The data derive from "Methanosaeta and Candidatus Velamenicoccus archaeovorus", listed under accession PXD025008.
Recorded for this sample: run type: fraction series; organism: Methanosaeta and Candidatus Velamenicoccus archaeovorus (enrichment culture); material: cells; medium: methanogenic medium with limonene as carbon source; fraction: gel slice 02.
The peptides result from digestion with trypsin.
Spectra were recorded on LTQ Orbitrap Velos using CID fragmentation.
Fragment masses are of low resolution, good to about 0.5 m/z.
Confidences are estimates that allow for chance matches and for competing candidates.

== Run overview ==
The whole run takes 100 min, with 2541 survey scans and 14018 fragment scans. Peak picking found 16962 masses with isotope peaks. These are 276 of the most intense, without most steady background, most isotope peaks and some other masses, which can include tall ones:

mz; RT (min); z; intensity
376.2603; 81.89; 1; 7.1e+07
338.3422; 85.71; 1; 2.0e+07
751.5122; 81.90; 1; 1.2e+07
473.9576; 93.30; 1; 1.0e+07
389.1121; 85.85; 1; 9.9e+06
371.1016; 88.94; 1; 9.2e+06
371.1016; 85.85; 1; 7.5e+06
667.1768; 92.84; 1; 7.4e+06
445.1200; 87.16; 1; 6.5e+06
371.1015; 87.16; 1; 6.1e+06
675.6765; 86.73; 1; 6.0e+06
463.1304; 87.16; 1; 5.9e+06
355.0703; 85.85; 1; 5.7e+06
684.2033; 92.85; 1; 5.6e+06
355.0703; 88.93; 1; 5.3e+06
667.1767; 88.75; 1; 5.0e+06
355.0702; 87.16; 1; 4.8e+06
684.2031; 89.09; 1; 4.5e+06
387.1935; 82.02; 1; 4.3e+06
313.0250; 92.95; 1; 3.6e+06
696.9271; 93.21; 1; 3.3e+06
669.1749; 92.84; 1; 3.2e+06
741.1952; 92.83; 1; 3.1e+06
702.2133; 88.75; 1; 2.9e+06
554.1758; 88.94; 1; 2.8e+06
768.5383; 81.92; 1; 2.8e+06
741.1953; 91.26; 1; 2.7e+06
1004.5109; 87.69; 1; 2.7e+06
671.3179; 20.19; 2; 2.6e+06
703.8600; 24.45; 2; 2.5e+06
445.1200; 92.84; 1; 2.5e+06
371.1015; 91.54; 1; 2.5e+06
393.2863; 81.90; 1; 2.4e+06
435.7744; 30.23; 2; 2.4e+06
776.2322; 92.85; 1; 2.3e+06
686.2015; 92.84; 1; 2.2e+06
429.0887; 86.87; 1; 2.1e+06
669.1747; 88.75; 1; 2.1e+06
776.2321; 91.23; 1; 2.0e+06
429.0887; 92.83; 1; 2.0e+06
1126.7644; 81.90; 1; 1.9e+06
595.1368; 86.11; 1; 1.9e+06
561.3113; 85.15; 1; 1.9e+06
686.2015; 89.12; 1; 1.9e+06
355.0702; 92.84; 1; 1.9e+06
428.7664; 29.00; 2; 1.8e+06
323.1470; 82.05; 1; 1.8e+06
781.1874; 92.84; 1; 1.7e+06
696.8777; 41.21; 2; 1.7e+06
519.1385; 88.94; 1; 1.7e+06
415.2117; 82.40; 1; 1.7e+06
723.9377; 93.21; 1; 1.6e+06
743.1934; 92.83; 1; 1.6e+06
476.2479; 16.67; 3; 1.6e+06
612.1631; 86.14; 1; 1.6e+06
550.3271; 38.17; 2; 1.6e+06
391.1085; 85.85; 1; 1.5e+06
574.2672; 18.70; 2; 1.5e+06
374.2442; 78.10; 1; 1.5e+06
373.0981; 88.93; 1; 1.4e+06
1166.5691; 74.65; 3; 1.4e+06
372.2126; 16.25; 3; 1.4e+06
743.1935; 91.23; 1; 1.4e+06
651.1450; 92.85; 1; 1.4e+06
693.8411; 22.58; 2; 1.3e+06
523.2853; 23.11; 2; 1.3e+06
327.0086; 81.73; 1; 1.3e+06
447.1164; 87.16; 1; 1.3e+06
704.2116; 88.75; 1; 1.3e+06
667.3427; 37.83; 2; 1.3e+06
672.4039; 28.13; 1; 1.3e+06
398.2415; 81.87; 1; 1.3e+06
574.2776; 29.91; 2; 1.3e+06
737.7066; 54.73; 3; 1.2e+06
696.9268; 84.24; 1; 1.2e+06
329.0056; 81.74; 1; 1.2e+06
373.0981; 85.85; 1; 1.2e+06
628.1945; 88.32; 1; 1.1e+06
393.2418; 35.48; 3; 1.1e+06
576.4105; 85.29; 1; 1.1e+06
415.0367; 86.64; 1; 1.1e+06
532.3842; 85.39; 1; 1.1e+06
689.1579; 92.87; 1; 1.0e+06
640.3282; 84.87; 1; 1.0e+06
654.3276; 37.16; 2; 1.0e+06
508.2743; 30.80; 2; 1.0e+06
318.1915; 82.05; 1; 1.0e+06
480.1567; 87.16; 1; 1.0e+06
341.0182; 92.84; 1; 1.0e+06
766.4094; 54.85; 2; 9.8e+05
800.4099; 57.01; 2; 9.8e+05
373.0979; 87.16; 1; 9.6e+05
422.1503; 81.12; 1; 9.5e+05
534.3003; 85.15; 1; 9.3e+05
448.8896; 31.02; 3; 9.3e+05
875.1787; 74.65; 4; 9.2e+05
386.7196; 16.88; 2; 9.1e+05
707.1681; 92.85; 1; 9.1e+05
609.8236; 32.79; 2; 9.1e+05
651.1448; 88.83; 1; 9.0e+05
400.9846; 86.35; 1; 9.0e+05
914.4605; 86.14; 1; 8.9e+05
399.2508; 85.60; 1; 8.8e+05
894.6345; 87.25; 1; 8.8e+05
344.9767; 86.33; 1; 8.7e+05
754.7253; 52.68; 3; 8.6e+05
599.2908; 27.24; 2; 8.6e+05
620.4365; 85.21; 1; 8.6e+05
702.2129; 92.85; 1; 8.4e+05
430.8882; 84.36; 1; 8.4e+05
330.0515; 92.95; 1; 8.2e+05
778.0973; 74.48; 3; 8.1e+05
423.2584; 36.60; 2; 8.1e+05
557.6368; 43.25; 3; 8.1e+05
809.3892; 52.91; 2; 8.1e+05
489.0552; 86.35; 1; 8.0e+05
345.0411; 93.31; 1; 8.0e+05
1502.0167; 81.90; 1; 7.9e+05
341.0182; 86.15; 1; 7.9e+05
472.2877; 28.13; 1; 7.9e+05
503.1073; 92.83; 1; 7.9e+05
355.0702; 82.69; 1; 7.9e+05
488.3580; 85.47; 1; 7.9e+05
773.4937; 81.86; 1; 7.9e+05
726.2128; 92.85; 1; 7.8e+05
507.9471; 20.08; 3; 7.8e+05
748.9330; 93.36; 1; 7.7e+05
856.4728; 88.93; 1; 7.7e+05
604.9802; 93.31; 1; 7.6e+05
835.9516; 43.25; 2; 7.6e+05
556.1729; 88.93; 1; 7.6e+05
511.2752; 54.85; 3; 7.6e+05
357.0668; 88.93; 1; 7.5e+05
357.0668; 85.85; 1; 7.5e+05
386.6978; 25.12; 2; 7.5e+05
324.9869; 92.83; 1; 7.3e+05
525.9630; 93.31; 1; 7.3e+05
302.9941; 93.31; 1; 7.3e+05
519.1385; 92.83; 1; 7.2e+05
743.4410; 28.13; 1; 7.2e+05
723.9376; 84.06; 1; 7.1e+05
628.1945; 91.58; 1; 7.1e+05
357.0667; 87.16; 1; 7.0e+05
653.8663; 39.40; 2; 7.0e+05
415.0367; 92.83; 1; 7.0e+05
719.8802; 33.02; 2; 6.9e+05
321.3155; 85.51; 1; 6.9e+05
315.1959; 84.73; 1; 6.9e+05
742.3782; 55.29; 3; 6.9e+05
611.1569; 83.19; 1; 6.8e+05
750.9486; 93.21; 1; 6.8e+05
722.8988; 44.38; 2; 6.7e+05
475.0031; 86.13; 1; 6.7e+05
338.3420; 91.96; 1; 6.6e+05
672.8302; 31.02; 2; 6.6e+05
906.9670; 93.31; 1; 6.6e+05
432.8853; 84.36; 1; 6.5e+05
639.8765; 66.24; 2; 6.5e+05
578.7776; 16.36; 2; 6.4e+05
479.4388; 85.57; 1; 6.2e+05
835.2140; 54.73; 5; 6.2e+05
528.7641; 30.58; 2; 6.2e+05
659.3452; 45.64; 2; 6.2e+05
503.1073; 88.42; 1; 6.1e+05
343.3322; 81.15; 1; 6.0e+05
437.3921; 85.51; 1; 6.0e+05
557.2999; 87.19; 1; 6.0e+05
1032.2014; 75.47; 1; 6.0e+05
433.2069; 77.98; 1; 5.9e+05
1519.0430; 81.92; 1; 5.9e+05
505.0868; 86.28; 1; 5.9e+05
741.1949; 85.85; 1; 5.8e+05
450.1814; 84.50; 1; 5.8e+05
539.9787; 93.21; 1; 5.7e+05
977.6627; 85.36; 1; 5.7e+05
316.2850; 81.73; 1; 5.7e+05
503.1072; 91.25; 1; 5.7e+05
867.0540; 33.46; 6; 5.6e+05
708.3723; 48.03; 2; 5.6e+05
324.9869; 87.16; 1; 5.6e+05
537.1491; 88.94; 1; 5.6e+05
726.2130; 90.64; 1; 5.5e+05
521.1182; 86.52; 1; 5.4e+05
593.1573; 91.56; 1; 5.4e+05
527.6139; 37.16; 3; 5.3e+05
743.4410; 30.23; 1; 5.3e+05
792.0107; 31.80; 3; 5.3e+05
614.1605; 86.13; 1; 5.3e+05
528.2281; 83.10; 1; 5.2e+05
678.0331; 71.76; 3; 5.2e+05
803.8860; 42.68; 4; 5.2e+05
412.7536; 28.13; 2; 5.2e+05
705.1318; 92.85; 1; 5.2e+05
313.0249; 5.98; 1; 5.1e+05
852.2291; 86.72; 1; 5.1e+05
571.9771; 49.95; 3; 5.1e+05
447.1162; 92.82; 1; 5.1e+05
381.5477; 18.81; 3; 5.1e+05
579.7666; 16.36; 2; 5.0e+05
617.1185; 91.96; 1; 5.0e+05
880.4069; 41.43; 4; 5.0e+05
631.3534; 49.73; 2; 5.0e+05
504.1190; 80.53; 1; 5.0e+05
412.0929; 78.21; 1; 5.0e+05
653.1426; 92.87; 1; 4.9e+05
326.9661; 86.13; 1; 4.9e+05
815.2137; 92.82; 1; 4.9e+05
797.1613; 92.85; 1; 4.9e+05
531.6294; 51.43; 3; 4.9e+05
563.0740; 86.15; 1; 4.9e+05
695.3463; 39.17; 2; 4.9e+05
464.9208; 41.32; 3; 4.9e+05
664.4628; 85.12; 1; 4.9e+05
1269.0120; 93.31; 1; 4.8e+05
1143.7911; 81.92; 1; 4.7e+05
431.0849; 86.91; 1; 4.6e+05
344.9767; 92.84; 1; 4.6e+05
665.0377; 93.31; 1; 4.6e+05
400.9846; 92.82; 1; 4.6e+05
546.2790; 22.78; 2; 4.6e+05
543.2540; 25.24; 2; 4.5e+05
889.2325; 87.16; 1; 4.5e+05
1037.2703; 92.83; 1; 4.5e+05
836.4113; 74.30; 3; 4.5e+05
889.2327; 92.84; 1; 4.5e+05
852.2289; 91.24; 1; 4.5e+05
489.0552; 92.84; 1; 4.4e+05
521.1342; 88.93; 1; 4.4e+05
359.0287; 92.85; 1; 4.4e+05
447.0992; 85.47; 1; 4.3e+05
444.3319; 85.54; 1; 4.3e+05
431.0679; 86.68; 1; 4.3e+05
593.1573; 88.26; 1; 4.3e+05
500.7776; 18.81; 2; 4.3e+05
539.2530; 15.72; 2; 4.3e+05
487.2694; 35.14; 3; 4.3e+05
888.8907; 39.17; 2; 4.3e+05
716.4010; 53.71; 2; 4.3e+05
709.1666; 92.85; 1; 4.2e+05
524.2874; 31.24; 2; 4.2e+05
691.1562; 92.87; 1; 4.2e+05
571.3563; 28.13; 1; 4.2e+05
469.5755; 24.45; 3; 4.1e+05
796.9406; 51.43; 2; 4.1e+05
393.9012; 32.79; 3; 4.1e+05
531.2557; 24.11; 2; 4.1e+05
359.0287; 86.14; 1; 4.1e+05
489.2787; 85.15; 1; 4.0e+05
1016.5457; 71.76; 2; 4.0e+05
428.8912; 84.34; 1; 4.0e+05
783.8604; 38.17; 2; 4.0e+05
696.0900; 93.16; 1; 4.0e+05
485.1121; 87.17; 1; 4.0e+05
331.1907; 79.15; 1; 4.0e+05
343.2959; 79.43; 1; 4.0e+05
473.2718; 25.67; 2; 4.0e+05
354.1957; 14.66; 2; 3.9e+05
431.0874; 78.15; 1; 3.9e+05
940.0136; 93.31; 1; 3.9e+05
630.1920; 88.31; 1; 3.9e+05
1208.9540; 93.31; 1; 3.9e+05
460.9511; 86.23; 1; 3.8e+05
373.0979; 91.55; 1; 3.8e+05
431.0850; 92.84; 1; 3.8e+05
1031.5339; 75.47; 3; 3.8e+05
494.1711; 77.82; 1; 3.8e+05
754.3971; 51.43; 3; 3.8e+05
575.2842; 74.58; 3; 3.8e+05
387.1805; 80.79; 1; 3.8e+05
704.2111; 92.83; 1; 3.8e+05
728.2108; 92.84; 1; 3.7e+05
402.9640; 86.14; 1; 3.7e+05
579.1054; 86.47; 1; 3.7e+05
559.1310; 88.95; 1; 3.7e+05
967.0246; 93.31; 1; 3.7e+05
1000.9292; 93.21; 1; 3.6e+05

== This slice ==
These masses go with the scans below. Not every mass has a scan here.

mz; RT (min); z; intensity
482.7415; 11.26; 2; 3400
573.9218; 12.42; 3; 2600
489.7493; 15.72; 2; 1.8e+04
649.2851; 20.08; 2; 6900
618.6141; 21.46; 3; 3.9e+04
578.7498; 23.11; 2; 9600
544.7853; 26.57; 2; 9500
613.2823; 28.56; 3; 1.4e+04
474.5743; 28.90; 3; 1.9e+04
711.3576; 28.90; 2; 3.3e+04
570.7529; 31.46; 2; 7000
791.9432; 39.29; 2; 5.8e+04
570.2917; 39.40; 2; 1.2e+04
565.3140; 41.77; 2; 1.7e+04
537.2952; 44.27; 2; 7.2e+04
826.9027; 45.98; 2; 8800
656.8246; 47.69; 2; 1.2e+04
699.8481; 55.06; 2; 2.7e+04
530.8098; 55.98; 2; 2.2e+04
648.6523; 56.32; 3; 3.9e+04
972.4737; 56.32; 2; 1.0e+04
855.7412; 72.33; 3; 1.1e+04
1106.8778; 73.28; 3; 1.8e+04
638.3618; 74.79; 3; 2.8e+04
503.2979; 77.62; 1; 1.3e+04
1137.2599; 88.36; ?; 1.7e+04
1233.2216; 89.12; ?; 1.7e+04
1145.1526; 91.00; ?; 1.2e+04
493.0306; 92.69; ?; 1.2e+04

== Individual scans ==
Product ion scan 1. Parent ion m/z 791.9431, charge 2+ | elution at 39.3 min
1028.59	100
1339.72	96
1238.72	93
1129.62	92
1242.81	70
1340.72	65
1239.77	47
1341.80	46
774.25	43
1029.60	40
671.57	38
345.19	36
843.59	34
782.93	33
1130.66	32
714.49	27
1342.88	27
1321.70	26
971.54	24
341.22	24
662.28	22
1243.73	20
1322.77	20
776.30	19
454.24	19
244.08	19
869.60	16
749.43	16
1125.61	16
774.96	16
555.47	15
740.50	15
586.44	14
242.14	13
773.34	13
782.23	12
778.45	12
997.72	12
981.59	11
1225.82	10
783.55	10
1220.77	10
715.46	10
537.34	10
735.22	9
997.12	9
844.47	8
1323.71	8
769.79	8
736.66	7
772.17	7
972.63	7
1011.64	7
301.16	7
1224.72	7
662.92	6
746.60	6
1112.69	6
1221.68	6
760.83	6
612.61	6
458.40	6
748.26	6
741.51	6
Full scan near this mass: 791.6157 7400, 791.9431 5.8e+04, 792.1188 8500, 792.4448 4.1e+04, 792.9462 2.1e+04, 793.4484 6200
Suggested sequence: IQVLTGQEQQLTPK - confident
Annotated peaks: 242.14 -> b2, 244.08 -> y2, 341.22 -> b3, 345.19 -> y3, 454.24 -> b4, 458.40 -> y4, 537.34 -> b5-H2O, 555.47 -> b5, 586.44 -> y5, 612.61 -> b6, 671.57 -> y12 2+, 714.49 -> y6, 715.46 -> y6 isotope, 740.50 -> b7, 741.51 -> b7 isotope, 782.93 -> parent-H2O 2+, 843.59 -> y7, 844.47 -> y7 isotope, 869.60 -> b8, 971.54 -> y8, 972.63 -> y8 isotope, 1011.64 -> y9-NH3, 1028.59 -> y9, 1029.60 -> y9 isotope, 1112.69 -> y10-NH3, 1125.61 -> b10, 1129.62 -> y10, 1130.66 -> y10 isotope, 1220.77 -> b11-H2O, 1224.72 -> y11-H2O, 1238.72 -> b11, 1239.77 -> b11 isotope, 1242.81 -> y11, 1243.73 -> y11 isotope, 1321.70 -> b12-H2O, 1339.72 -> b12, 1340.72 -> b12 isotope, 1341.80 -> y12, 1342.88 -> y12 isotope

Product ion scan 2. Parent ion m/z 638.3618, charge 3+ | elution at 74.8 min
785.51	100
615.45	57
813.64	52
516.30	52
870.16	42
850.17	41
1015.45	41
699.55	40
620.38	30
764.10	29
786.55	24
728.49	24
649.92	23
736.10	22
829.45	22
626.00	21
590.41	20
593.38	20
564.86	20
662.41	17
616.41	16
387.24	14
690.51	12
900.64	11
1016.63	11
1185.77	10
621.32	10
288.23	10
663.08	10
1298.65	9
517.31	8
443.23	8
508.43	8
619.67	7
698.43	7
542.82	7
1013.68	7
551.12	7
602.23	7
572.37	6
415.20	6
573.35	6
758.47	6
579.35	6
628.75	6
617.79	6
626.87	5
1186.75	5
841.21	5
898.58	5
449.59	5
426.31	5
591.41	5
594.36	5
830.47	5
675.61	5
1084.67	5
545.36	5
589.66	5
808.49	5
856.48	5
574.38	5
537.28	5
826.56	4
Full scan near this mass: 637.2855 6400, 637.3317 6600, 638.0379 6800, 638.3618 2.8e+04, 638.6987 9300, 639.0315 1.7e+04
Suggested sequence: ITEVFPAAADIGLVEVLR - confident
Annotated peaks: 288.23 -> y2, 387.24 -> y3, 443.23 -> b4, 508.43 -> b10 2+, 516.30 -> y4, 517.31 -> y4 isotope, 542.82 -> y10 2+, 564.86 -> b11 2+, 572.37 -> b5-H2O, 590.41 -> b5, 591.41 -> b5 isotope, 593.38 -> b12 2+, 615.45 -> y5, 616.41 -> y5 isotope, 649.92 -> b13 2+, 662.41 -> y13 2+, 690.51 -> b14-H2O 2+, 699.55 -> b14 2+, 728.49 -> y6, 736.10 -> y14 2+, 758.47 -> b7, 764.10 -> b15 2+, 785.51 -> y7, 786.55 -> y7 isotope, 813.64 -> b16 2+, 829.45 -> b8, 830.47 -> b8 isotope, 850.17 -> y16 2+, 870.16 -> b17 2+, 898.58 -> y8, 900.64 -> y17 2+ or b9, 1013.68 -> y9, 1015.45 -> b10, 1016.63 -> b10 isotope, 1084.67 -> y10, 1185.77 -> b12, 1186.75 -> b12 isotope, 1298.65 -> b13

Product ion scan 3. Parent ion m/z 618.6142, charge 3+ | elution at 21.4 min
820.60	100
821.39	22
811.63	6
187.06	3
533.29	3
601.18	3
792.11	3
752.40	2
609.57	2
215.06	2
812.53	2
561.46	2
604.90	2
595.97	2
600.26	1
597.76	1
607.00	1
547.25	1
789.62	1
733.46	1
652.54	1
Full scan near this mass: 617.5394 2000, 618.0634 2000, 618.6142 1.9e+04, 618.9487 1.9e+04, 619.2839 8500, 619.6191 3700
Suggested sequence: TIGGSRDDM[Oxidation]GDSIQETR - probable
Annotated peaks: 187.06 -> a2, 215.06 -> b2, 533.29 -> y4, 792.11 -> y14 2+, 820.60 -> y15 2+

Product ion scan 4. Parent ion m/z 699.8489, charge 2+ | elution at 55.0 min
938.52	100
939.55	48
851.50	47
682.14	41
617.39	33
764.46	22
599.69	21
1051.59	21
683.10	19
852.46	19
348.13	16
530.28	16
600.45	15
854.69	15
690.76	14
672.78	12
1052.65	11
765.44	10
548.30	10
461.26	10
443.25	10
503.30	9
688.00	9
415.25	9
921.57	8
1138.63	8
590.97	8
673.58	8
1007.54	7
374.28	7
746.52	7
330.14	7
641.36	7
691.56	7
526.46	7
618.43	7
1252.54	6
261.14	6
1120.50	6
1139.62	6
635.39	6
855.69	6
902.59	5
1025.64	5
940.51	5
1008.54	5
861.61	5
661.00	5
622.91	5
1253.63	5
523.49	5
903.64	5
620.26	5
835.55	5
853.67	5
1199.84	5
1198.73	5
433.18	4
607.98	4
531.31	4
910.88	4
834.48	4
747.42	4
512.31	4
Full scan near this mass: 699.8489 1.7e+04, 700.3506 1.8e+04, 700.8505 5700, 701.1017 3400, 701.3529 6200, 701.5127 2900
Suggested sequence: EAFLSSFNEINK - confident
Annotated peaks: 261.14 -> y2, 330.14 -> b3-H2O, 348.13 -> b3, 374.28 -> y3, 443.25 -> b4-H2O, 461.26 -> b4, 503.30 -> y4, 526.46 -> y9 2+, 530.28 -> b5-H2O, 548.30 -> b5, 590.97 -> y10-H2O 2+, 617.39 -> y5, 618.43 -> y5 isotope, 635.39 -> b6, 690.76 -> parent-H2O 2+, 746.52 -> y6-H2O, 764.46 -> y6, 765.44 -> y6 isotope, 834.48 -> y7-NH3, 851.50 -> y7, 852.46 -> y7 isotope, 921.57 -> y8-NH3, 938.52 -> y8, 939.55 -> y8 isotope, 1007.54 -> b9-H2O, 1025.64 -> b9, 1051.59 -> y9, 1052.65 -> y9 isotope, 1120.50 -> b10-H2O, 1138.63 -> b10, 1139.62 -> b10 isotope, 1198.73 -> y10, 1252.54 -> b11, 1253.63 -> b11 isotope

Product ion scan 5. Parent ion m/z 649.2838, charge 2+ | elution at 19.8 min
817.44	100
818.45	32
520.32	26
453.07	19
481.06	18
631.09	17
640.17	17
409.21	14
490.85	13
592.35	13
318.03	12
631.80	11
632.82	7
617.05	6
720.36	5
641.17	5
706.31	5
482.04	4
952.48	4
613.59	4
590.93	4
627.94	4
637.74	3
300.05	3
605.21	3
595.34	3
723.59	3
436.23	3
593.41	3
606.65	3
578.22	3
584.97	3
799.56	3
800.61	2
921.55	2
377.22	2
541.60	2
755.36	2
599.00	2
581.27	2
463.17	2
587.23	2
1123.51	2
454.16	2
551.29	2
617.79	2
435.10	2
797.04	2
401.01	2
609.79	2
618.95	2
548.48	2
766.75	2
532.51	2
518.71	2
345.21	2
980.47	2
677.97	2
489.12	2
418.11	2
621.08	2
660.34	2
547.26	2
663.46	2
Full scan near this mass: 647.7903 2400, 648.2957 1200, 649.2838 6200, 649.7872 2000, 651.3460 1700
Suggested sequence: DSDYPGASQTTR - probable
Annotated peaks: 300.05 -> b3-H2O, 318.03 -> b3, 377.22 -> y3, 409.21 -> y8 2+, 453.07 -> a4, 463.17 -> b4-H2O, 481.06 -> b4, 482.04 -> b4 isotope, 490.85 -> y9 2+, 578.22 -> b5, 592.35 -> y5, 593.41 -> y5 isotope, 640.17 -> parent-H2O 2+, 706.31 -> b7, 720.36 -> y7, 817.44 -> y8, 818.45 -> y8 isotope, 1123.51 -> b11

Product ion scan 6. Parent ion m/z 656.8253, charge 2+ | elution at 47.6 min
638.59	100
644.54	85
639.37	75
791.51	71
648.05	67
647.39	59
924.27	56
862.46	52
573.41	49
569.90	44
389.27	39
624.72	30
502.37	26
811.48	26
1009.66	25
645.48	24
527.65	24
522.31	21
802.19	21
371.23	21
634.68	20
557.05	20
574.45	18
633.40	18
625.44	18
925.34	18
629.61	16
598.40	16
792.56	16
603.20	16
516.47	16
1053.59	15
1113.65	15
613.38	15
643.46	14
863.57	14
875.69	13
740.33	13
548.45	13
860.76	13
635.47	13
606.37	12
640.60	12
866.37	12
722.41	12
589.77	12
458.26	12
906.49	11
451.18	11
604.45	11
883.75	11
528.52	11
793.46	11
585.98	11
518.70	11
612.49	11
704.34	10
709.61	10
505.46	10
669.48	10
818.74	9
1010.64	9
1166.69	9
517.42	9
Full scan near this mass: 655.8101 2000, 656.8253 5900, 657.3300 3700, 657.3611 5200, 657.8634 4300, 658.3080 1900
Suggested sequence: SSEM[Oxidation]AFAAIELK - confident
Annotated peaks: 371.23 -> y3-H2O, 389.27 -> y3, 451.18 -> b4, 502.37 -> y4, 505.46 -> y9 2+, 522.31 -> b5, 569.90 -> y10 2+, 573.41 -> y5, 574.45 -> y5 isotope, 613.38 -> y11 2+, 644.54 -> y6, 645.48 -> y6 isotope, 648.05 -> parent-H2O 2+, 669.48 -> b6, 722.41 -> b7-H2O, 740.33 -> b7, 791.51 -> y7, 792.56 -> y7 isotope, 811.48 -> b8, 862.46 -> y8, 863.57 -> y8 isotope, 906.49 -> b9-H2O, 924.27 -> b9, 925.34 -> b9 isotope, 1009.66 -> y9, 1010.64 -> y9 isotope, 1053.59 -> b10, 1166.69 -> b11

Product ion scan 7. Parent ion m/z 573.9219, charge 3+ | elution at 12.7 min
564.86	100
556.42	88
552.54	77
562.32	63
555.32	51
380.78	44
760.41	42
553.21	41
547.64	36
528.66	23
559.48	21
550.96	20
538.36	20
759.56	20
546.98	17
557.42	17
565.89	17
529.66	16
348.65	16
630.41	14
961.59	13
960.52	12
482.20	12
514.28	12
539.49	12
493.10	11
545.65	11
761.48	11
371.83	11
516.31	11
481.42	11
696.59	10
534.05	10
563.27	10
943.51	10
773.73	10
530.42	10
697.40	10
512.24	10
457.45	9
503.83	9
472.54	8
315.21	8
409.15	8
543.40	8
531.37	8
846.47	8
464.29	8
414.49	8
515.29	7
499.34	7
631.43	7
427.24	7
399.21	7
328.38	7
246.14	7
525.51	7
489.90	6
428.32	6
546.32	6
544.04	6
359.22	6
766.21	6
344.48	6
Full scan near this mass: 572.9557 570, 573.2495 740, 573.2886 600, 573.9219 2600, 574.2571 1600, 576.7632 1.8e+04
Suggested sequence: RSDSLAESNPM[Oxidation]M[Oxidation]GHR - confident
Annotated peaks: 359.22 -> b3, 493.10 -> y13 3+, 499.34 -> y4-NH3, 516.31 -> y4, 559.48 -> b5, 630.41 -> b6, 631.43 -> b6 isotope, 759.56 -> b7, 760.41 -> y6, 761.48 -> y6 isotope, 773.73 -> b14 2+ or y14-H2O 2+, 846.47 -> b8, 960.52 -> b9, 961.59 -> y8

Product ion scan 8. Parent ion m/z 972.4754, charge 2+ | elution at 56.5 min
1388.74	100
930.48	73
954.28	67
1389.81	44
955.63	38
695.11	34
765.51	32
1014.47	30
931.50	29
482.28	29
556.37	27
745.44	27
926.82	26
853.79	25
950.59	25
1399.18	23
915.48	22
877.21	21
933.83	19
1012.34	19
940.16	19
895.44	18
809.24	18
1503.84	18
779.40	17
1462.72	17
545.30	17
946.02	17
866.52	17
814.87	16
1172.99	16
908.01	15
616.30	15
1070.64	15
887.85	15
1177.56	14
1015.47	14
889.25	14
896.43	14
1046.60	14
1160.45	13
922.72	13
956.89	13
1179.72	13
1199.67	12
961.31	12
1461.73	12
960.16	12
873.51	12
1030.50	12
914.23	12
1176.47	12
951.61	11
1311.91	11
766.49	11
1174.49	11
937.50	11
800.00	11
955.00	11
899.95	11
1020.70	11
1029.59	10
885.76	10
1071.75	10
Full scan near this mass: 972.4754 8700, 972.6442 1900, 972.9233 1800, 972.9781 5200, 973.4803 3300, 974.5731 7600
Suggested sequence: VIDLDPDFVGQEAQQNR - confident
Annotated peaks: 545.30 -> y4, 556.37 -> b5, 616.30 -> y5, 695.11 -> y12 2+, 745.44 -> y6, 866.52 -> y15 2+, 873.51 -> y7, 915.48 -> b8, 930.48 -> y8, 931.50 -> y8 isotope, 1014.47 -> b9, 1015.47 -> b9 isotope, 1029.59 -> y9, 1176.47 -> y10, 1199.67 -> b11, 1388.74 -> y12, 1389.81 -> y12 isotope, 1503.84 -> y13

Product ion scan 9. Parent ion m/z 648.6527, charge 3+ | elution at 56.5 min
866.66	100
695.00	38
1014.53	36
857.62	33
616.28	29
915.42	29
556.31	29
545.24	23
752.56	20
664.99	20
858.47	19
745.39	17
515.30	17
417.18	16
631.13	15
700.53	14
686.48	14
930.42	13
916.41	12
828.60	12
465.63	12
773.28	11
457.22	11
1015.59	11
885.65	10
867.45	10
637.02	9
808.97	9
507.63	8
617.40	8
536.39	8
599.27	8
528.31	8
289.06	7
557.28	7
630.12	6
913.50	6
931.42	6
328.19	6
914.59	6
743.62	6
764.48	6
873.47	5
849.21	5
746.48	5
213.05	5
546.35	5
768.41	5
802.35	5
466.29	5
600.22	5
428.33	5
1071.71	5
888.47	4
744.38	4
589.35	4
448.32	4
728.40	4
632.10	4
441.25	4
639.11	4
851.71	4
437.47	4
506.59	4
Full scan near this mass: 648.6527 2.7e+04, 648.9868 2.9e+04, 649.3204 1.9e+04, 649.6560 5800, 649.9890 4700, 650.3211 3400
Same neutral mass as scan 8, at another charge and at about the same time. Recurring here: scan 8's b9, y4, y5, y6, y7, y8, y12 2+ and y15 2+.
Suggested sequence: VIDLDPDFVGQEAQQNR - confident
Annotated peaks: 213.05 -> b2, 289.06 -> y2, 328.19 -> b3, 417.18 -> y3, 441.25 -> b4, 465.63 -> y8 2+, 507.63 -> b9 2+, 515.30 -> y9 2+, 536.39 -> b10 2+, 545.24 -> y4, 546.35 -> y4 isotope, 556.31 -> b5, 557.28 -> b5 isotope, 599.27 -> y5-NH3, 616.28 -> y5, 617.40 -> y5 isotope, 664.99 -> b12 2+, 695.00 -> y12 2+, 700.53 -> b13 2+, 728.40 -> y6-NH3, 745.39 -> y6, 746.48 -> y6 isotope, 752.56 -> y13 2+, 764.48 -> b14 2+, 768.41 -> b7, 808.97 -> y14 2+, 828.60 -> b15 2+, 857.62 -> y15-H2O 2+, 866.66 -> y15 2+, 873.47 -> y7, 885.65 -> b16 2+, 915.42 -> b8, 916.41 -> b8 isotope, 930.42 -> y8, 931.42 -> y8 isotope, 1014.53 -> b9, 1015.59 -> b9 isotope

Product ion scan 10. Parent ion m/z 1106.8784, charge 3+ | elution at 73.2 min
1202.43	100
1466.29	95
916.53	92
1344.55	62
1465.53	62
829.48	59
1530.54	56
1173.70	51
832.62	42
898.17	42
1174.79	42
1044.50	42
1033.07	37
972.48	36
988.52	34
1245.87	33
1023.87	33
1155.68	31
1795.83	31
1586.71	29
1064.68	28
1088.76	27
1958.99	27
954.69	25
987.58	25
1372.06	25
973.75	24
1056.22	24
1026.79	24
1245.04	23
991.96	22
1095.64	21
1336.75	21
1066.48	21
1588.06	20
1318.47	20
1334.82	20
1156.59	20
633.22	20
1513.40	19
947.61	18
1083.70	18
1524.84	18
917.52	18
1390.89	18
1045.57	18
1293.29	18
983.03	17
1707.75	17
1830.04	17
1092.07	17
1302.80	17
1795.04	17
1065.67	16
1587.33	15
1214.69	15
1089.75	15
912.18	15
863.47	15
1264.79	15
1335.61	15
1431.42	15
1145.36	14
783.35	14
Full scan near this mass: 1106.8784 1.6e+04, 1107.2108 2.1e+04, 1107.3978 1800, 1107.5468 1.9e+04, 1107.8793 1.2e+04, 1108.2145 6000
Suggested sequence: LGIDSM[Oxidation]PEIEPPSISVISTYEGASPEDVEIK - probable
Annotated peaks: 633.22 -> b6, 829.48 -> y7, 832.62 -> b16-H2O 2+, 898.17 -> b17 2+, 916.53 -> y8, 917.52 -> y8 isotope, 972.48 -> b9, 983.03 -> b19-H2O 2+, 987.58 -> y9, 991.96 -> b19 2+, 1044.50 -> y10, 1045.57 -> y10 isotope, 1064.68 -> b20-H2O 2+, 1173.70 -> y11, 1174.79 -> y11 isotope, 1202.43 -> b23 2+, 1245.87 -> b24 2+, 1334.82 -> y25-H2O 2+, 1336.75 -> y12, 1465.53 -> b28 2+, 1524.84 -> y14, 1530.54 -> b29 2+, 1586.71 -> b30 2+, 1795.04 -> b17

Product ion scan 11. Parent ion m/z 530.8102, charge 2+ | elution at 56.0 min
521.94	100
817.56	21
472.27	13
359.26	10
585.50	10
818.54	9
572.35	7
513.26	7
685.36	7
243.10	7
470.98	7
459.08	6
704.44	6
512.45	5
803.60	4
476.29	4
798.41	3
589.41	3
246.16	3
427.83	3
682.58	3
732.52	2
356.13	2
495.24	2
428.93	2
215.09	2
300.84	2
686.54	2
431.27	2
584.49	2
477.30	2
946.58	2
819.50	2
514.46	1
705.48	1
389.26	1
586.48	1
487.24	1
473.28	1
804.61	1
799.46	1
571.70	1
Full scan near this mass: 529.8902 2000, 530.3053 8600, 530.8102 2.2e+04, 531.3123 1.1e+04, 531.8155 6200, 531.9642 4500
Suggested sequence: QEAFLLLAR - confident
Annotated peaks: 246.16 -> y2, 359.26 -> y3, 472.27 -> y4, 473.28 -> y4 isotope, 476.29 -> b4, 477.30 -> b4 isotope, 521.94 -> parent-H2O 2+, 572.35 -> b5-NH3, 585.50 -> y5, 586.48 -> y5 isotope, 589.41 -> b5, 685.36 -> b6-NH3, 686.54 -> b6-NH3 isotope, 732.52 -> y6, 798.41 -> b7-NH3, 799.46 -> b7-NH3 isotope, 803.60 -> y7, 804.61 -> y7 isotope

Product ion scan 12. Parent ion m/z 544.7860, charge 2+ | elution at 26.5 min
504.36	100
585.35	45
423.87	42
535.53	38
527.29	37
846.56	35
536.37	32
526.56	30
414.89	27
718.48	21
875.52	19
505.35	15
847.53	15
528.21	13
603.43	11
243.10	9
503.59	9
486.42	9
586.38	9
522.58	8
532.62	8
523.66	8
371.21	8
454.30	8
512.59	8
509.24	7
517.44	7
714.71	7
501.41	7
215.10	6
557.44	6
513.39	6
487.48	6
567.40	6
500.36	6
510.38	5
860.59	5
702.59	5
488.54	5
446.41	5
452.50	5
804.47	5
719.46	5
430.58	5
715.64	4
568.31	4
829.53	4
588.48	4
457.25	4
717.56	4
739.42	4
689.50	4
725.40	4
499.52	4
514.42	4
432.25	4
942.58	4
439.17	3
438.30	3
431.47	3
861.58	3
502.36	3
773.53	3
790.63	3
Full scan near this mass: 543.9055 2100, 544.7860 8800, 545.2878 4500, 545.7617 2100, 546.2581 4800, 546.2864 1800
Suggested sequence: LEQDVPLM[Oxidation]K - confident
Annotated peaks: 243.10 -> b2, 371.21 -> b3, 414.89 -> y7-H2O 2+, 423.87 -> y7 2+, 486.42 -> b4, 504.36 -> y4, 505.35 -> y4 isotope, 535.53 -> parent-H2O 2+, 567.40 -> b5-H2O, 585.35 -> b5, 603.43 -> y5, 718.48 -> y6, 719.46 -> y6 isotope, 829.53 -> y7-NH3, 846.56 -> y7, 847.53 -> y7 isotope, 942.58 -> b8

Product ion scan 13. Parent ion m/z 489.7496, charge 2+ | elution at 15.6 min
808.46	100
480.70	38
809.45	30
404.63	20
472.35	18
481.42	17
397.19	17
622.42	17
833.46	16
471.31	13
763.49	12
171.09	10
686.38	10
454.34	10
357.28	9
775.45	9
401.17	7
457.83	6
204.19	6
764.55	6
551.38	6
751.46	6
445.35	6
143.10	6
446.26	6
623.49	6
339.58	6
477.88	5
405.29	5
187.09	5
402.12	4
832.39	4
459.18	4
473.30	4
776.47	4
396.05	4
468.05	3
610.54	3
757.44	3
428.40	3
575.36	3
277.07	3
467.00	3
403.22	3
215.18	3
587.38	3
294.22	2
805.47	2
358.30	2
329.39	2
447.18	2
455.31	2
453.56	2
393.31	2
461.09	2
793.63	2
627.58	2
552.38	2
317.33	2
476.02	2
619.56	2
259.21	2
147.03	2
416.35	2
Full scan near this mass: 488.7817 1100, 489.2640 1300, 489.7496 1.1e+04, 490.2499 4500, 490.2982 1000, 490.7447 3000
Suggested sequence: AVGEAM[Oxidation]SIGK - confident
Annotated peaks: 171.09 -> b2, 204.19 -> y2, 317.33 -> y3, 357.28 -> b4, 358.30 -> b4 isotope, 404.63 -> y8 2+, 428.40 -> b5, 454.34 -> y9 2+, 480.70 -> parent-H2O 2+, 551.38 -> y5, 552.38 -> y5 isotope, 575.36 -> b6, 622.42 -> y6, 623.49 -> y6 isotope, 751.46 -> y7, 757.44 -> b8-H2O, 775.45 -> b8, 776.47 -> b8 isotope, 808.46 -> y8, 809.45 -> y8 isotope, 832.39 -> b9

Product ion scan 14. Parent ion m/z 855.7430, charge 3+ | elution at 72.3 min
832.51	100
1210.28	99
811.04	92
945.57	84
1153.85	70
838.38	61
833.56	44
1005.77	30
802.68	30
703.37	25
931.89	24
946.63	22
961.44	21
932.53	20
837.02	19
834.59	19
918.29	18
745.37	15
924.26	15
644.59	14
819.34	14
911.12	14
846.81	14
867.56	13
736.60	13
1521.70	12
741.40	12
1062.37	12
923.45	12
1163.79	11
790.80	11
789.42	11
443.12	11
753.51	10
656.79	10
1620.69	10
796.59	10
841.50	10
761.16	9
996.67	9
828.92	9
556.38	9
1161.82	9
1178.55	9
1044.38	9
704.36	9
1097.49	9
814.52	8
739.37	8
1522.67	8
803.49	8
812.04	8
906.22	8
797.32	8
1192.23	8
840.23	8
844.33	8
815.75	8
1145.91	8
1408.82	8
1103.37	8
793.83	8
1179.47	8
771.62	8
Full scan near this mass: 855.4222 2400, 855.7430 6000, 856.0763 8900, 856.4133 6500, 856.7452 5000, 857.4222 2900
Suggested sequence: VEDVLFEESDDENVLSDEQLLK - probable
Annotated peaks: 443.12 -> b4, 556.38 -> b5, 644.59 -> y11 2+, 703.37 -> b6, 745.37 -> y6, 793.83 -> y14-H2O 2+, 811.04 -> b14 2+, 814.52 -> b7-H2O or y7-H2O, 832.51 -> y7 or b7, 867.56 -> y15 2+ or b15 2+, 911.12 -> b16 2+, 931.89 -> y16 2+, 945.57 -> y8, 946.63 -> y8 isotope, 961.44 -> b8, 996.67 -> y17-H2O 2+, 1005.77 -> y17 2+, 1062.37 -> y18 2+, 1153.85 -> b20 2+, 1210.28 -> b21 2+, 1521.70 -> b13, 1522.67 -> b13 isotope, 1620.69 -> b14

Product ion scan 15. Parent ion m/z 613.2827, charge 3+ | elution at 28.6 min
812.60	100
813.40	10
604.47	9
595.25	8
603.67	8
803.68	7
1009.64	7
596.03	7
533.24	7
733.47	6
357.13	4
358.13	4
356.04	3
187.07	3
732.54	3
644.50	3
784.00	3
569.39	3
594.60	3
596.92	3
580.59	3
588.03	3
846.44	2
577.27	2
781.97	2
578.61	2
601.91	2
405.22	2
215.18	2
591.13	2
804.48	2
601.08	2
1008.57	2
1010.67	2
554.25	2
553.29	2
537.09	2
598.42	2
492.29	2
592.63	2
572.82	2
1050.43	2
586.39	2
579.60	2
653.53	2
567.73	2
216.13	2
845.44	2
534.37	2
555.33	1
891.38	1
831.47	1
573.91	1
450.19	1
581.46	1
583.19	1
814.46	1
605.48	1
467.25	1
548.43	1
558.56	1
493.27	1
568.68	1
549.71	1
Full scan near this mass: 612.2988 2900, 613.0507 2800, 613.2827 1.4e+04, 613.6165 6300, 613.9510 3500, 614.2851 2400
Relative to scan 3, the neutral mass is about 15.99 Da lighter. Shared peaks include scan 3's b2 and y4. Shifted by that mass, divided by the ion's charge: scan 3's y14 2+ to 784.00, y15 2+ to 812.60.
Suggested sequence: TIGGSRDDMGDSIQETR - confident
Annotated peaks: 187.07 -> a2, 215.18 -> b2, 405.22 -> y3, 533.24 -> y4, 534.37 -> y4 isotope, 733.47 -> y6, 781.97 -> b15 2+, 784.00 -> y14 2+, 812.60 -> y15 2+

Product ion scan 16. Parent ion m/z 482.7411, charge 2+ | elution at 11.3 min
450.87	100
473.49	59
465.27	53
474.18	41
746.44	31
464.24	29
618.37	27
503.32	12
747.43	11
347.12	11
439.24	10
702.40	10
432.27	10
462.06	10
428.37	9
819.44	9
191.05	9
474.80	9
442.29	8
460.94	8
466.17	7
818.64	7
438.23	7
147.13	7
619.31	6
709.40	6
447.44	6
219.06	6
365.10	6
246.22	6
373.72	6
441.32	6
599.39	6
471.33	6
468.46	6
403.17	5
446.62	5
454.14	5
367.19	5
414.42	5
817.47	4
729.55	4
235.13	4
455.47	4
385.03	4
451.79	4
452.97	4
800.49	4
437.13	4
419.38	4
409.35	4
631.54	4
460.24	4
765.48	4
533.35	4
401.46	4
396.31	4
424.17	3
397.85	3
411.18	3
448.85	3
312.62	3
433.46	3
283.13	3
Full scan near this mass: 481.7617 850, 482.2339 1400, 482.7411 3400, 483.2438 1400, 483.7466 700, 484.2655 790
Suggested sequence: M[Oxidation]AQDASVVK - confident
Annotated peaks: 147.13 -> y1, 191.05 -> a2, 219.06 -> b2, 246.22 -> y2, 347.12 -> b3, 432.27 -> y4, 433.46 -> y4 isotope, 462.06 -> b4, 473.49 -> parent-H2O 2+, 503.32 -> y5, 533.35 -> b5, 618.37 -> y6, 619.31 -> y6 isotope, 746.44 -> y7, 747.43 -> y7 isotope, 817.47 -> y8

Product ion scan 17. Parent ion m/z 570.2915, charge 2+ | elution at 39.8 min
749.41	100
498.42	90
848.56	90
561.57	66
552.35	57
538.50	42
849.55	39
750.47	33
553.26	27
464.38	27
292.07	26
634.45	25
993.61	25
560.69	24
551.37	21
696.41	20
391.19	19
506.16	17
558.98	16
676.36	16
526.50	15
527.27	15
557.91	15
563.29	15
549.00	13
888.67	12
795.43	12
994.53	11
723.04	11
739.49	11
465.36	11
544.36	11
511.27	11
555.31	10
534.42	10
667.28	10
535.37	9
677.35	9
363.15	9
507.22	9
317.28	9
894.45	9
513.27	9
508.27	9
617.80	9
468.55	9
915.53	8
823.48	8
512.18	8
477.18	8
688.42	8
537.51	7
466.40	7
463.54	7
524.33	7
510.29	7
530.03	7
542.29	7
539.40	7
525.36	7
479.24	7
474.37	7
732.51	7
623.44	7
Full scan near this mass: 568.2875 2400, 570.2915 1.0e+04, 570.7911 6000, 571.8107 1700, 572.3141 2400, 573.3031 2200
Suggested sequence: SGM[Oxidation]VDAVFAVK - confident
Annotated peaks: 292.07 -> b3, 317.28 -> y3, 363.15 -> a4, 391.19 -> b4, 464.38 -> y4, 465.36 -> y4 isotope, 498.42 -> y9 2+, 506.16 -> b5, 561.57 -> parent-H2O 2+, 563.29 -> y5, 634.45 -> y6, 676.36 -> b7, 732.51 -> y7-NH3, 749.41 -> y7, 750.47 -> y7 isotope, 823.48 -> b8, 848.56 -> y8, 849.55 -> y8 isotope, 894.45 -> b9, 993.61 -> b10, 994.53 -> b10 isotope

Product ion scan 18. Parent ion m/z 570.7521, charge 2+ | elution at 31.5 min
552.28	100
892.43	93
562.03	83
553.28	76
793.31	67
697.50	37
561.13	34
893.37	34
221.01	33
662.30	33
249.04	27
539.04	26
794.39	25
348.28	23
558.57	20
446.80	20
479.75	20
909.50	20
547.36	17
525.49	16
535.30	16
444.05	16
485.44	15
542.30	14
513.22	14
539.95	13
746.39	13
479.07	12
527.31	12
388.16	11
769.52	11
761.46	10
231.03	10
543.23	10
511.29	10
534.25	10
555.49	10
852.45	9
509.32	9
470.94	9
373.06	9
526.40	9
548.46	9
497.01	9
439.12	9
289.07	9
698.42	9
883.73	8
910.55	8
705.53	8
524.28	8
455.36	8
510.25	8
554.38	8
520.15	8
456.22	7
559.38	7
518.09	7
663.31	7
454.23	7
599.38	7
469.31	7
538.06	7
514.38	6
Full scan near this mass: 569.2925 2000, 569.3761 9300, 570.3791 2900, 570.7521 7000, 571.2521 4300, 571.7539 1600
Suggested sequence: TFVMDEENR - confident
Annotated peaks: 249.04 -> b2, 289.07 -> y2, 348.28 -> b3, 446.80 -> y7 2+, 520.15 -> y8 2+, 547.36 -> y4, 562.03 -> parent-H2O 2+, 662.30 -> y5, 663.31 -> y5 isotope, 793.31 -> y6, 794.39 -> y6 isotope, 852.45 -> b7, 892.43 -> y7, 893.37 -> y7 isotope

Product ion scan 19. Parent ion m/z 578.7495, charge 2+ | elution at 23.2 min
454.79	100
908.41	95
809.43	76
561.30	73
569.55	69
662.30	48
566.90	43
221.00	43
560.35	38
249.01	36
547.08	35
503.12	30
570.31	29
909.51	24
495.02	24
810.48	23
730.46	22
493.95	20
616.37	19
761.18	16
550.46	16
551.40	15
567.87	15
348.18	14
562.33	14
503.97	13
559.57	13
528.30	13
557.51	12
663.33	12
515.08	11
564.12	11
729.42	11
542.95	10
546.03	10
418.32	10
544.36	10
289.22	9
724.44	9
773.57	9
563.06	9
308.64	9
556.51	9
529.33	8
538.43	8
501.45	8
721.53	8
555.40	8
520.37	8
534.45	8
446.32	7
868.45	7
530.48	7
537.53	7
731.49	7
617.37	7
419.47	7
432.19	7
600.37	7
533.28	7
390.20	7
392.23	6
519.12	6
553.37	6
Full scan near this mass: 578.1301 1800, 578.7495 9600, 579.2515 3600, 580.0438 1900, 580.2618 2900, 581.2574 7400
Relative to scan 18, this peptide measures about 15.99 Da heavier. Shared peaks include that scan's b2, b3, y2, y4 and y5. Moved by the same mass, divided by the ion's charge: that scan's b7 to 868.45, y6 to 809.43, y7 to 908.41, y7 2+ to 454.79, y8 2+ to 528.30.
Suggested sequence: TFVM[Oxidation]DEENR - confident
Annotated peaks: 221.00 -> a2, 249.01 -> b2, 289.22 -> y2, 348.18 -> b3, 418.32 -> y3, 454.79 -> y7 2+, 495.02 -> b4, 528.30 -> y8 2+, 547.08 -> y4, 569.55 -> parent-H2O 2+, 662.30 -> y5, 663.33 -> y5 isotope, 809.43 -> y6, 810.48 -> y6 isotope, 868.45 -> b7, 908.41 -> y7, 909.51 -> y7 isotope

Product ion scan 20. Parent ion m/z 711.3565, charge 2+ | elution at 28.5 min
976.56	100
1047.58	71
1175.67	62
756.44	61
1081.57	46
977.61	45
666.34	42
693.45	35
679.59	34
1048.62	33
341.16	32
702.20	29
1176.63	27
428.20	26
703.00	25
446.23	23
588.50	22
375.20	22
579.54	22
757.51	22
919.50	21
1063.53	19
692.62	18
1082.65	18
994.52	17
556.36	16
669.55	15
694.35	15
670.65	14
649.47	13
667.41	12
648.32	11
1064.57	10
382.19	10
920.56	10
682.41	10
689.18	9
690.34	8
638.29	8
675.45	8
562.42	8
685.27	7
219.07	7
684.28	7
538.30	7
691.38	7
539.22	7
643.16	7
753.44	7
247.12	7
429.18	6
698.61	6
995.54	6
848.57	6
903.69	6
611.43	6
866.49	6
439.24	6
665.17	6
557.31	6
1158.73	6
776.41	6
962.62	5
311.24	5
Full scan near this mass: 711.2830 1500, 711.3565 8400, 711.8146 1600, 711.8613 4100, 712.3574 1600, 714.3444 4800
Suggested sequence: M[Oxidation]VQAGYSLQSPPK - confident
Annotated peaks: 219.07 -> a2, 247.12 -> b2, 341.16 -> y3, 375.20 -> b3, 428.20 -> b4-H2O or y4, 446.23 -> b4, 538.30 -> y5-H2O, 556.36 -> y5, 557.31 -> y5 isotope, 579.54 -> y11-H2O 2+, 588.50 -> y11 2+, 638.29 -> a6 or y12 2+, 648.32 -> b6-H2O, 666.34 -> b6, 667.41 -> b6 isotope, 669.55 -> y6, 702.20 -> parent-H2O 2+, 753.44 -> b7, 756.44 -> y7, 757.51 -> y7 isotope, 848.57 -> b8-H2O, 866.49 -> b8, 919.50 -> y8, 920.56 -> y8 isotope, 976.56 -> y9, 977.61 -> y9 isotope, 994.52 -> b9, 995.54 -> b9 isotope, 1047.58 -> y10, 1048.62 -> y10 isotope, 1063.53 -> b10-H2O, 1064.57 -> b10-H2O isotope, 1081.57 -> b10, 1082.65 -> b10 isotope, 1158.73 -> y11-NH3, 1175.67 -> y11, 1176.63 -> y11 isotope

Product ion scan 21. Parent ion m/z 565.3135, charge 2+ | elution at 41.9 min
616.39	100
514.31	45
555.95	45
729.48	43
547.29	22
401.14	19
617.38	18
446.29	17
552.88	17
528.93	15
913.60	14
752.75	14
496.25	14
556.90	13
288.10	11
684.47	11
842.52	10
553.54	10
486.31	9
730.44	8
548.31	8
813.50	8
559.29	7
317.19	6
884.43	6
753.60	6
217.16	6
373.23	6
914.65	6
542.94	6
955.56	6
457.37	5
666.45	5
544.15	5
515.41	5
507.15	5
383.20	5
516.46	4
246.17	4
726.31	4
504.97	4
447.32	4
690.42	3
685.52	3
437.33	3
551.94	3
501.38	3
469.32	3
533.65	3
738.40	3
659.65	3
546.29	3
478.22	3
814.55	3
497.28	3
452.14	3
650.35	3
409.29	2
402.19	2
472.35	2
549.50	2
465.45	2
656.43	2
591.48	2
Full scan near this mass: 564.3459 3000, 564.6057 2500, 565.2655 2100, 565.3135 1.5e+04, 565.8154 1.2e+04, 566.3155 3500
Suggested sequence: SEALIGLEAAR - confident
Annotated peaks: 217.16 -> b2, 246.17 -> y2, 288.10 -> b3, 317.19 -> y3, 373.23 -> a4, 383.20 -> b4-H2O, 401.14 -> b4, 402.19 -> b4 isotope, 446.29 -> y4, 447.32 -> y4 isotope, 486.31 -> a5, 496.25 -> b5-H2O, 497.28 -> b5-H2O isotope, 514.31 -> b5, 515.41 -> b5 isotope, 555.95 -> parent-H2O 2+, 559.29 -> y5, 616.39 -> y6, 617.38 -> y6 isotope, 656.43 -> a7, 666.45 -> b7-H2O, 684.47 -> b7, 685.52 -> b7 isotope, 729.48 -> y7, 730.44 -> y7 isotope, 813.50 -> b8, 814.55 -> b8 isotope, 842.52 -> y8, 884.43 -> b9, 913.60 -> y9, 914.65 -> y9 isotope, 955.56 -> b10

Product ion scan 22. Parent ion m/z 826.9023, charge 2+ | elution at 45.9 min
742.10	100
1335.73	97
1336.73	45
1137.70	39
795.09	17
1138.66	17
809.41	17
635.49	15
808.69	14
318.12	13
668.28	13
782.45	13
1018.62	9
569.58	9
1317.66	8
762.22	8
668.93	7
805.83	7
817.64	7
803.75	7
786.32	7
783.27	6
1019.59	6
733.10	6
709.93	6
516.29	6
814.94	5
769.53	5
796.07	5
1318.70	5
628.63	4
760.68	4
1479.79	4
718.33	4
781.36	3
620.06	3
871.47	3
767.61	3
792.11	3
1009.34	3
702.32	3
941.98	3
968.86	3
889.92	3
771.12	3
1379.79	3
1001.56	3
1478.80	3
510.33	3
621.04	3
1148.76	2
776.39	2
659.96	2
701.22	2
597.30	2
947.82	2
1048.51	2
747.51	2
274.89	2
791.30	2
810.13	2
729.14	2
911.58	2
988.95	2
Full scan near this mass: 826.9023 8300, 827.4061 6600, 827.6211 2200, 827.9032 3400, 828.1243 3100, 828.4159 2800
Suggested sequence: AVM[Oxidation]PTPEEFPYTVR - confident
Annotated peaks: 318.12 -> b3, 516.29 -> b5, 569.58 -> y9 2+, 620.06 -> y10 2+, 635.49 -> y5, 668.28 -> y11 2+, 742.10 -> y12 2+, 782.45 -> y6, 783.27 -> y6 isotope, 871.47 -> b8, 911.58 -> y7, 1018.62 -> b9, 1019.59 -> b9 isotope, 1137.70 -> y9, 1138.66 -> y9 isotope, 1317.66 -> y11-H2O, 1335.73 -> y11, 1336.73 -> y11 isotope, 1379.79 -> b12, 1478.80 -> b13

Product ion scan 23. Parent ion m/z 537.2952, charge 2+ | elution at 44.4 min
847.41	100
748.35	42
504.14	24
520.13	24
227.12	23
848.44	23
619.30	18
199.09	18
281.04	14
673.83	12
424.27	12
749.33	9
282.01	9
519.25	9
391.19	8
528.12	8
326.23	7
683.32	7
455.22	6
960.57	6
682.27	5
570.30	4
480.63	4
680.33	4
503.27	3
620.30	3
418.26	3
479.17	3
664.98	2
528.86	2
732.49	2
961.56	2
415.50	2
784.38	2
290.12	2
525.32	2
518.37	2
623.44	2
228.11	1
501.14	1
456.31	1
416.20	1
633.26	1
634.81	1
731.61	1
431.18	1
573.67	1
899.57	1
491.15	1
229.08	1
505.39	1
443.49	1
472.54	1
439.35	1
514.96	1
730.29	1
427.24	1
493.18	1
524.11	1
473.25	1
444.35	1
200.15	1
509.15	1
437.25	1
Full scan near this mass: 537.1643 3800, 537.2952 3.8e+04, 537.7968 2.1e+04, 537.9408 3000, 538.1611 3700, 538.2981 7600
Suggested sequence: ILVEDITDR - confident
Annotated peaks: 199.09 -> a2, 227.12 -> b2, 326.23 -> b3, 391.19 -> y3, 424.27 -> y7 2+, 455.22 -> b4, 456.31 -> b4 isotope, 480.63 -> y8 2+, 504.14 -> y4, 528.12 -> parent-H2O 2+, 570.30 -> b5, 619.30 -> y5, 620.30 -> y5 isotope, 683.32 -> b6, 748.35 -> y6, 749.33 -> y6 isotope, 847.41 -> y7, 848.44 -> y7 isotope, 960.57 -> y8, 961.56 -> y8 isotope

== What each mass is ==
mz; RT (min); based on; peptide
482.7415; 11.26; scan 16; M[Oxidation]AQDASVVK
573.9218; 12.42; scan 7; RSDSLAESNPM[Oxidation]M[Oxidation]GHR
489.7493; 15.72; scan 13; AVGEAM[Oxidation]SIGK
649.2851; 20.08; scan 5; DSDYPGASQTTR
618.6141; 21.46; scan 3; TIGGSRDDM[Oxidation]GDSIQETR
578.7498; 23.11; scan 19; TFVM[Oxidation]DEENR
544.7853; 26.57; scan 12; LEQDVPLM[Oxidation]K
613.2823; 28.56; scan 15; TIGGSRDDMGDSIQETR
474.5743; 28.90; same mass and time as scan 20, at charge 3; M[Oxidation]VQAGYSLQSPPK
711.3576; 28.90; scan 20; M[Oxidation]VQAGYSLQSPPK
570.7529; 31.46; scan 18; TFVMDEENR
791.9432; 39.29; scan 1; IQVLTGQEQQLTPK
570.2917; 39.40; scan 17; SGM[Oxidation]VDAVFAVK
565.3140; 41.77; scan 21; SEALIGLEAAR
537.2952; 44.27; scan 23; ILVEDITDR
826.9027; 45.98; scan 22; AVM[Oxidation]PTPEEFPYTVR
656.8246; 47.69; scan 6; SSEM[Oxidation]AFAAIELK
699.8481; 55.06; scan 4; EAFLSSFNEINK
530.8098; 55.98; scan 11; QEAFLLLAR
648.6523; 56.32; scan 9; VIDLDPDFVGQEAQQNR
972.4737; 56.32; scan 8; VIDLDPDFVGQEAQQNR
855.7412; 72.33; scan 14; VEDVLFEESDDENVLSDEQLLK
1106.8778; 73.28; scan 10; LGIDSM[Oxidation]PEIEPPSISVISTYEGASPEDVEIK
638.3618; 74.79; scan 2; ITEVFPAAADIGLVEVLR
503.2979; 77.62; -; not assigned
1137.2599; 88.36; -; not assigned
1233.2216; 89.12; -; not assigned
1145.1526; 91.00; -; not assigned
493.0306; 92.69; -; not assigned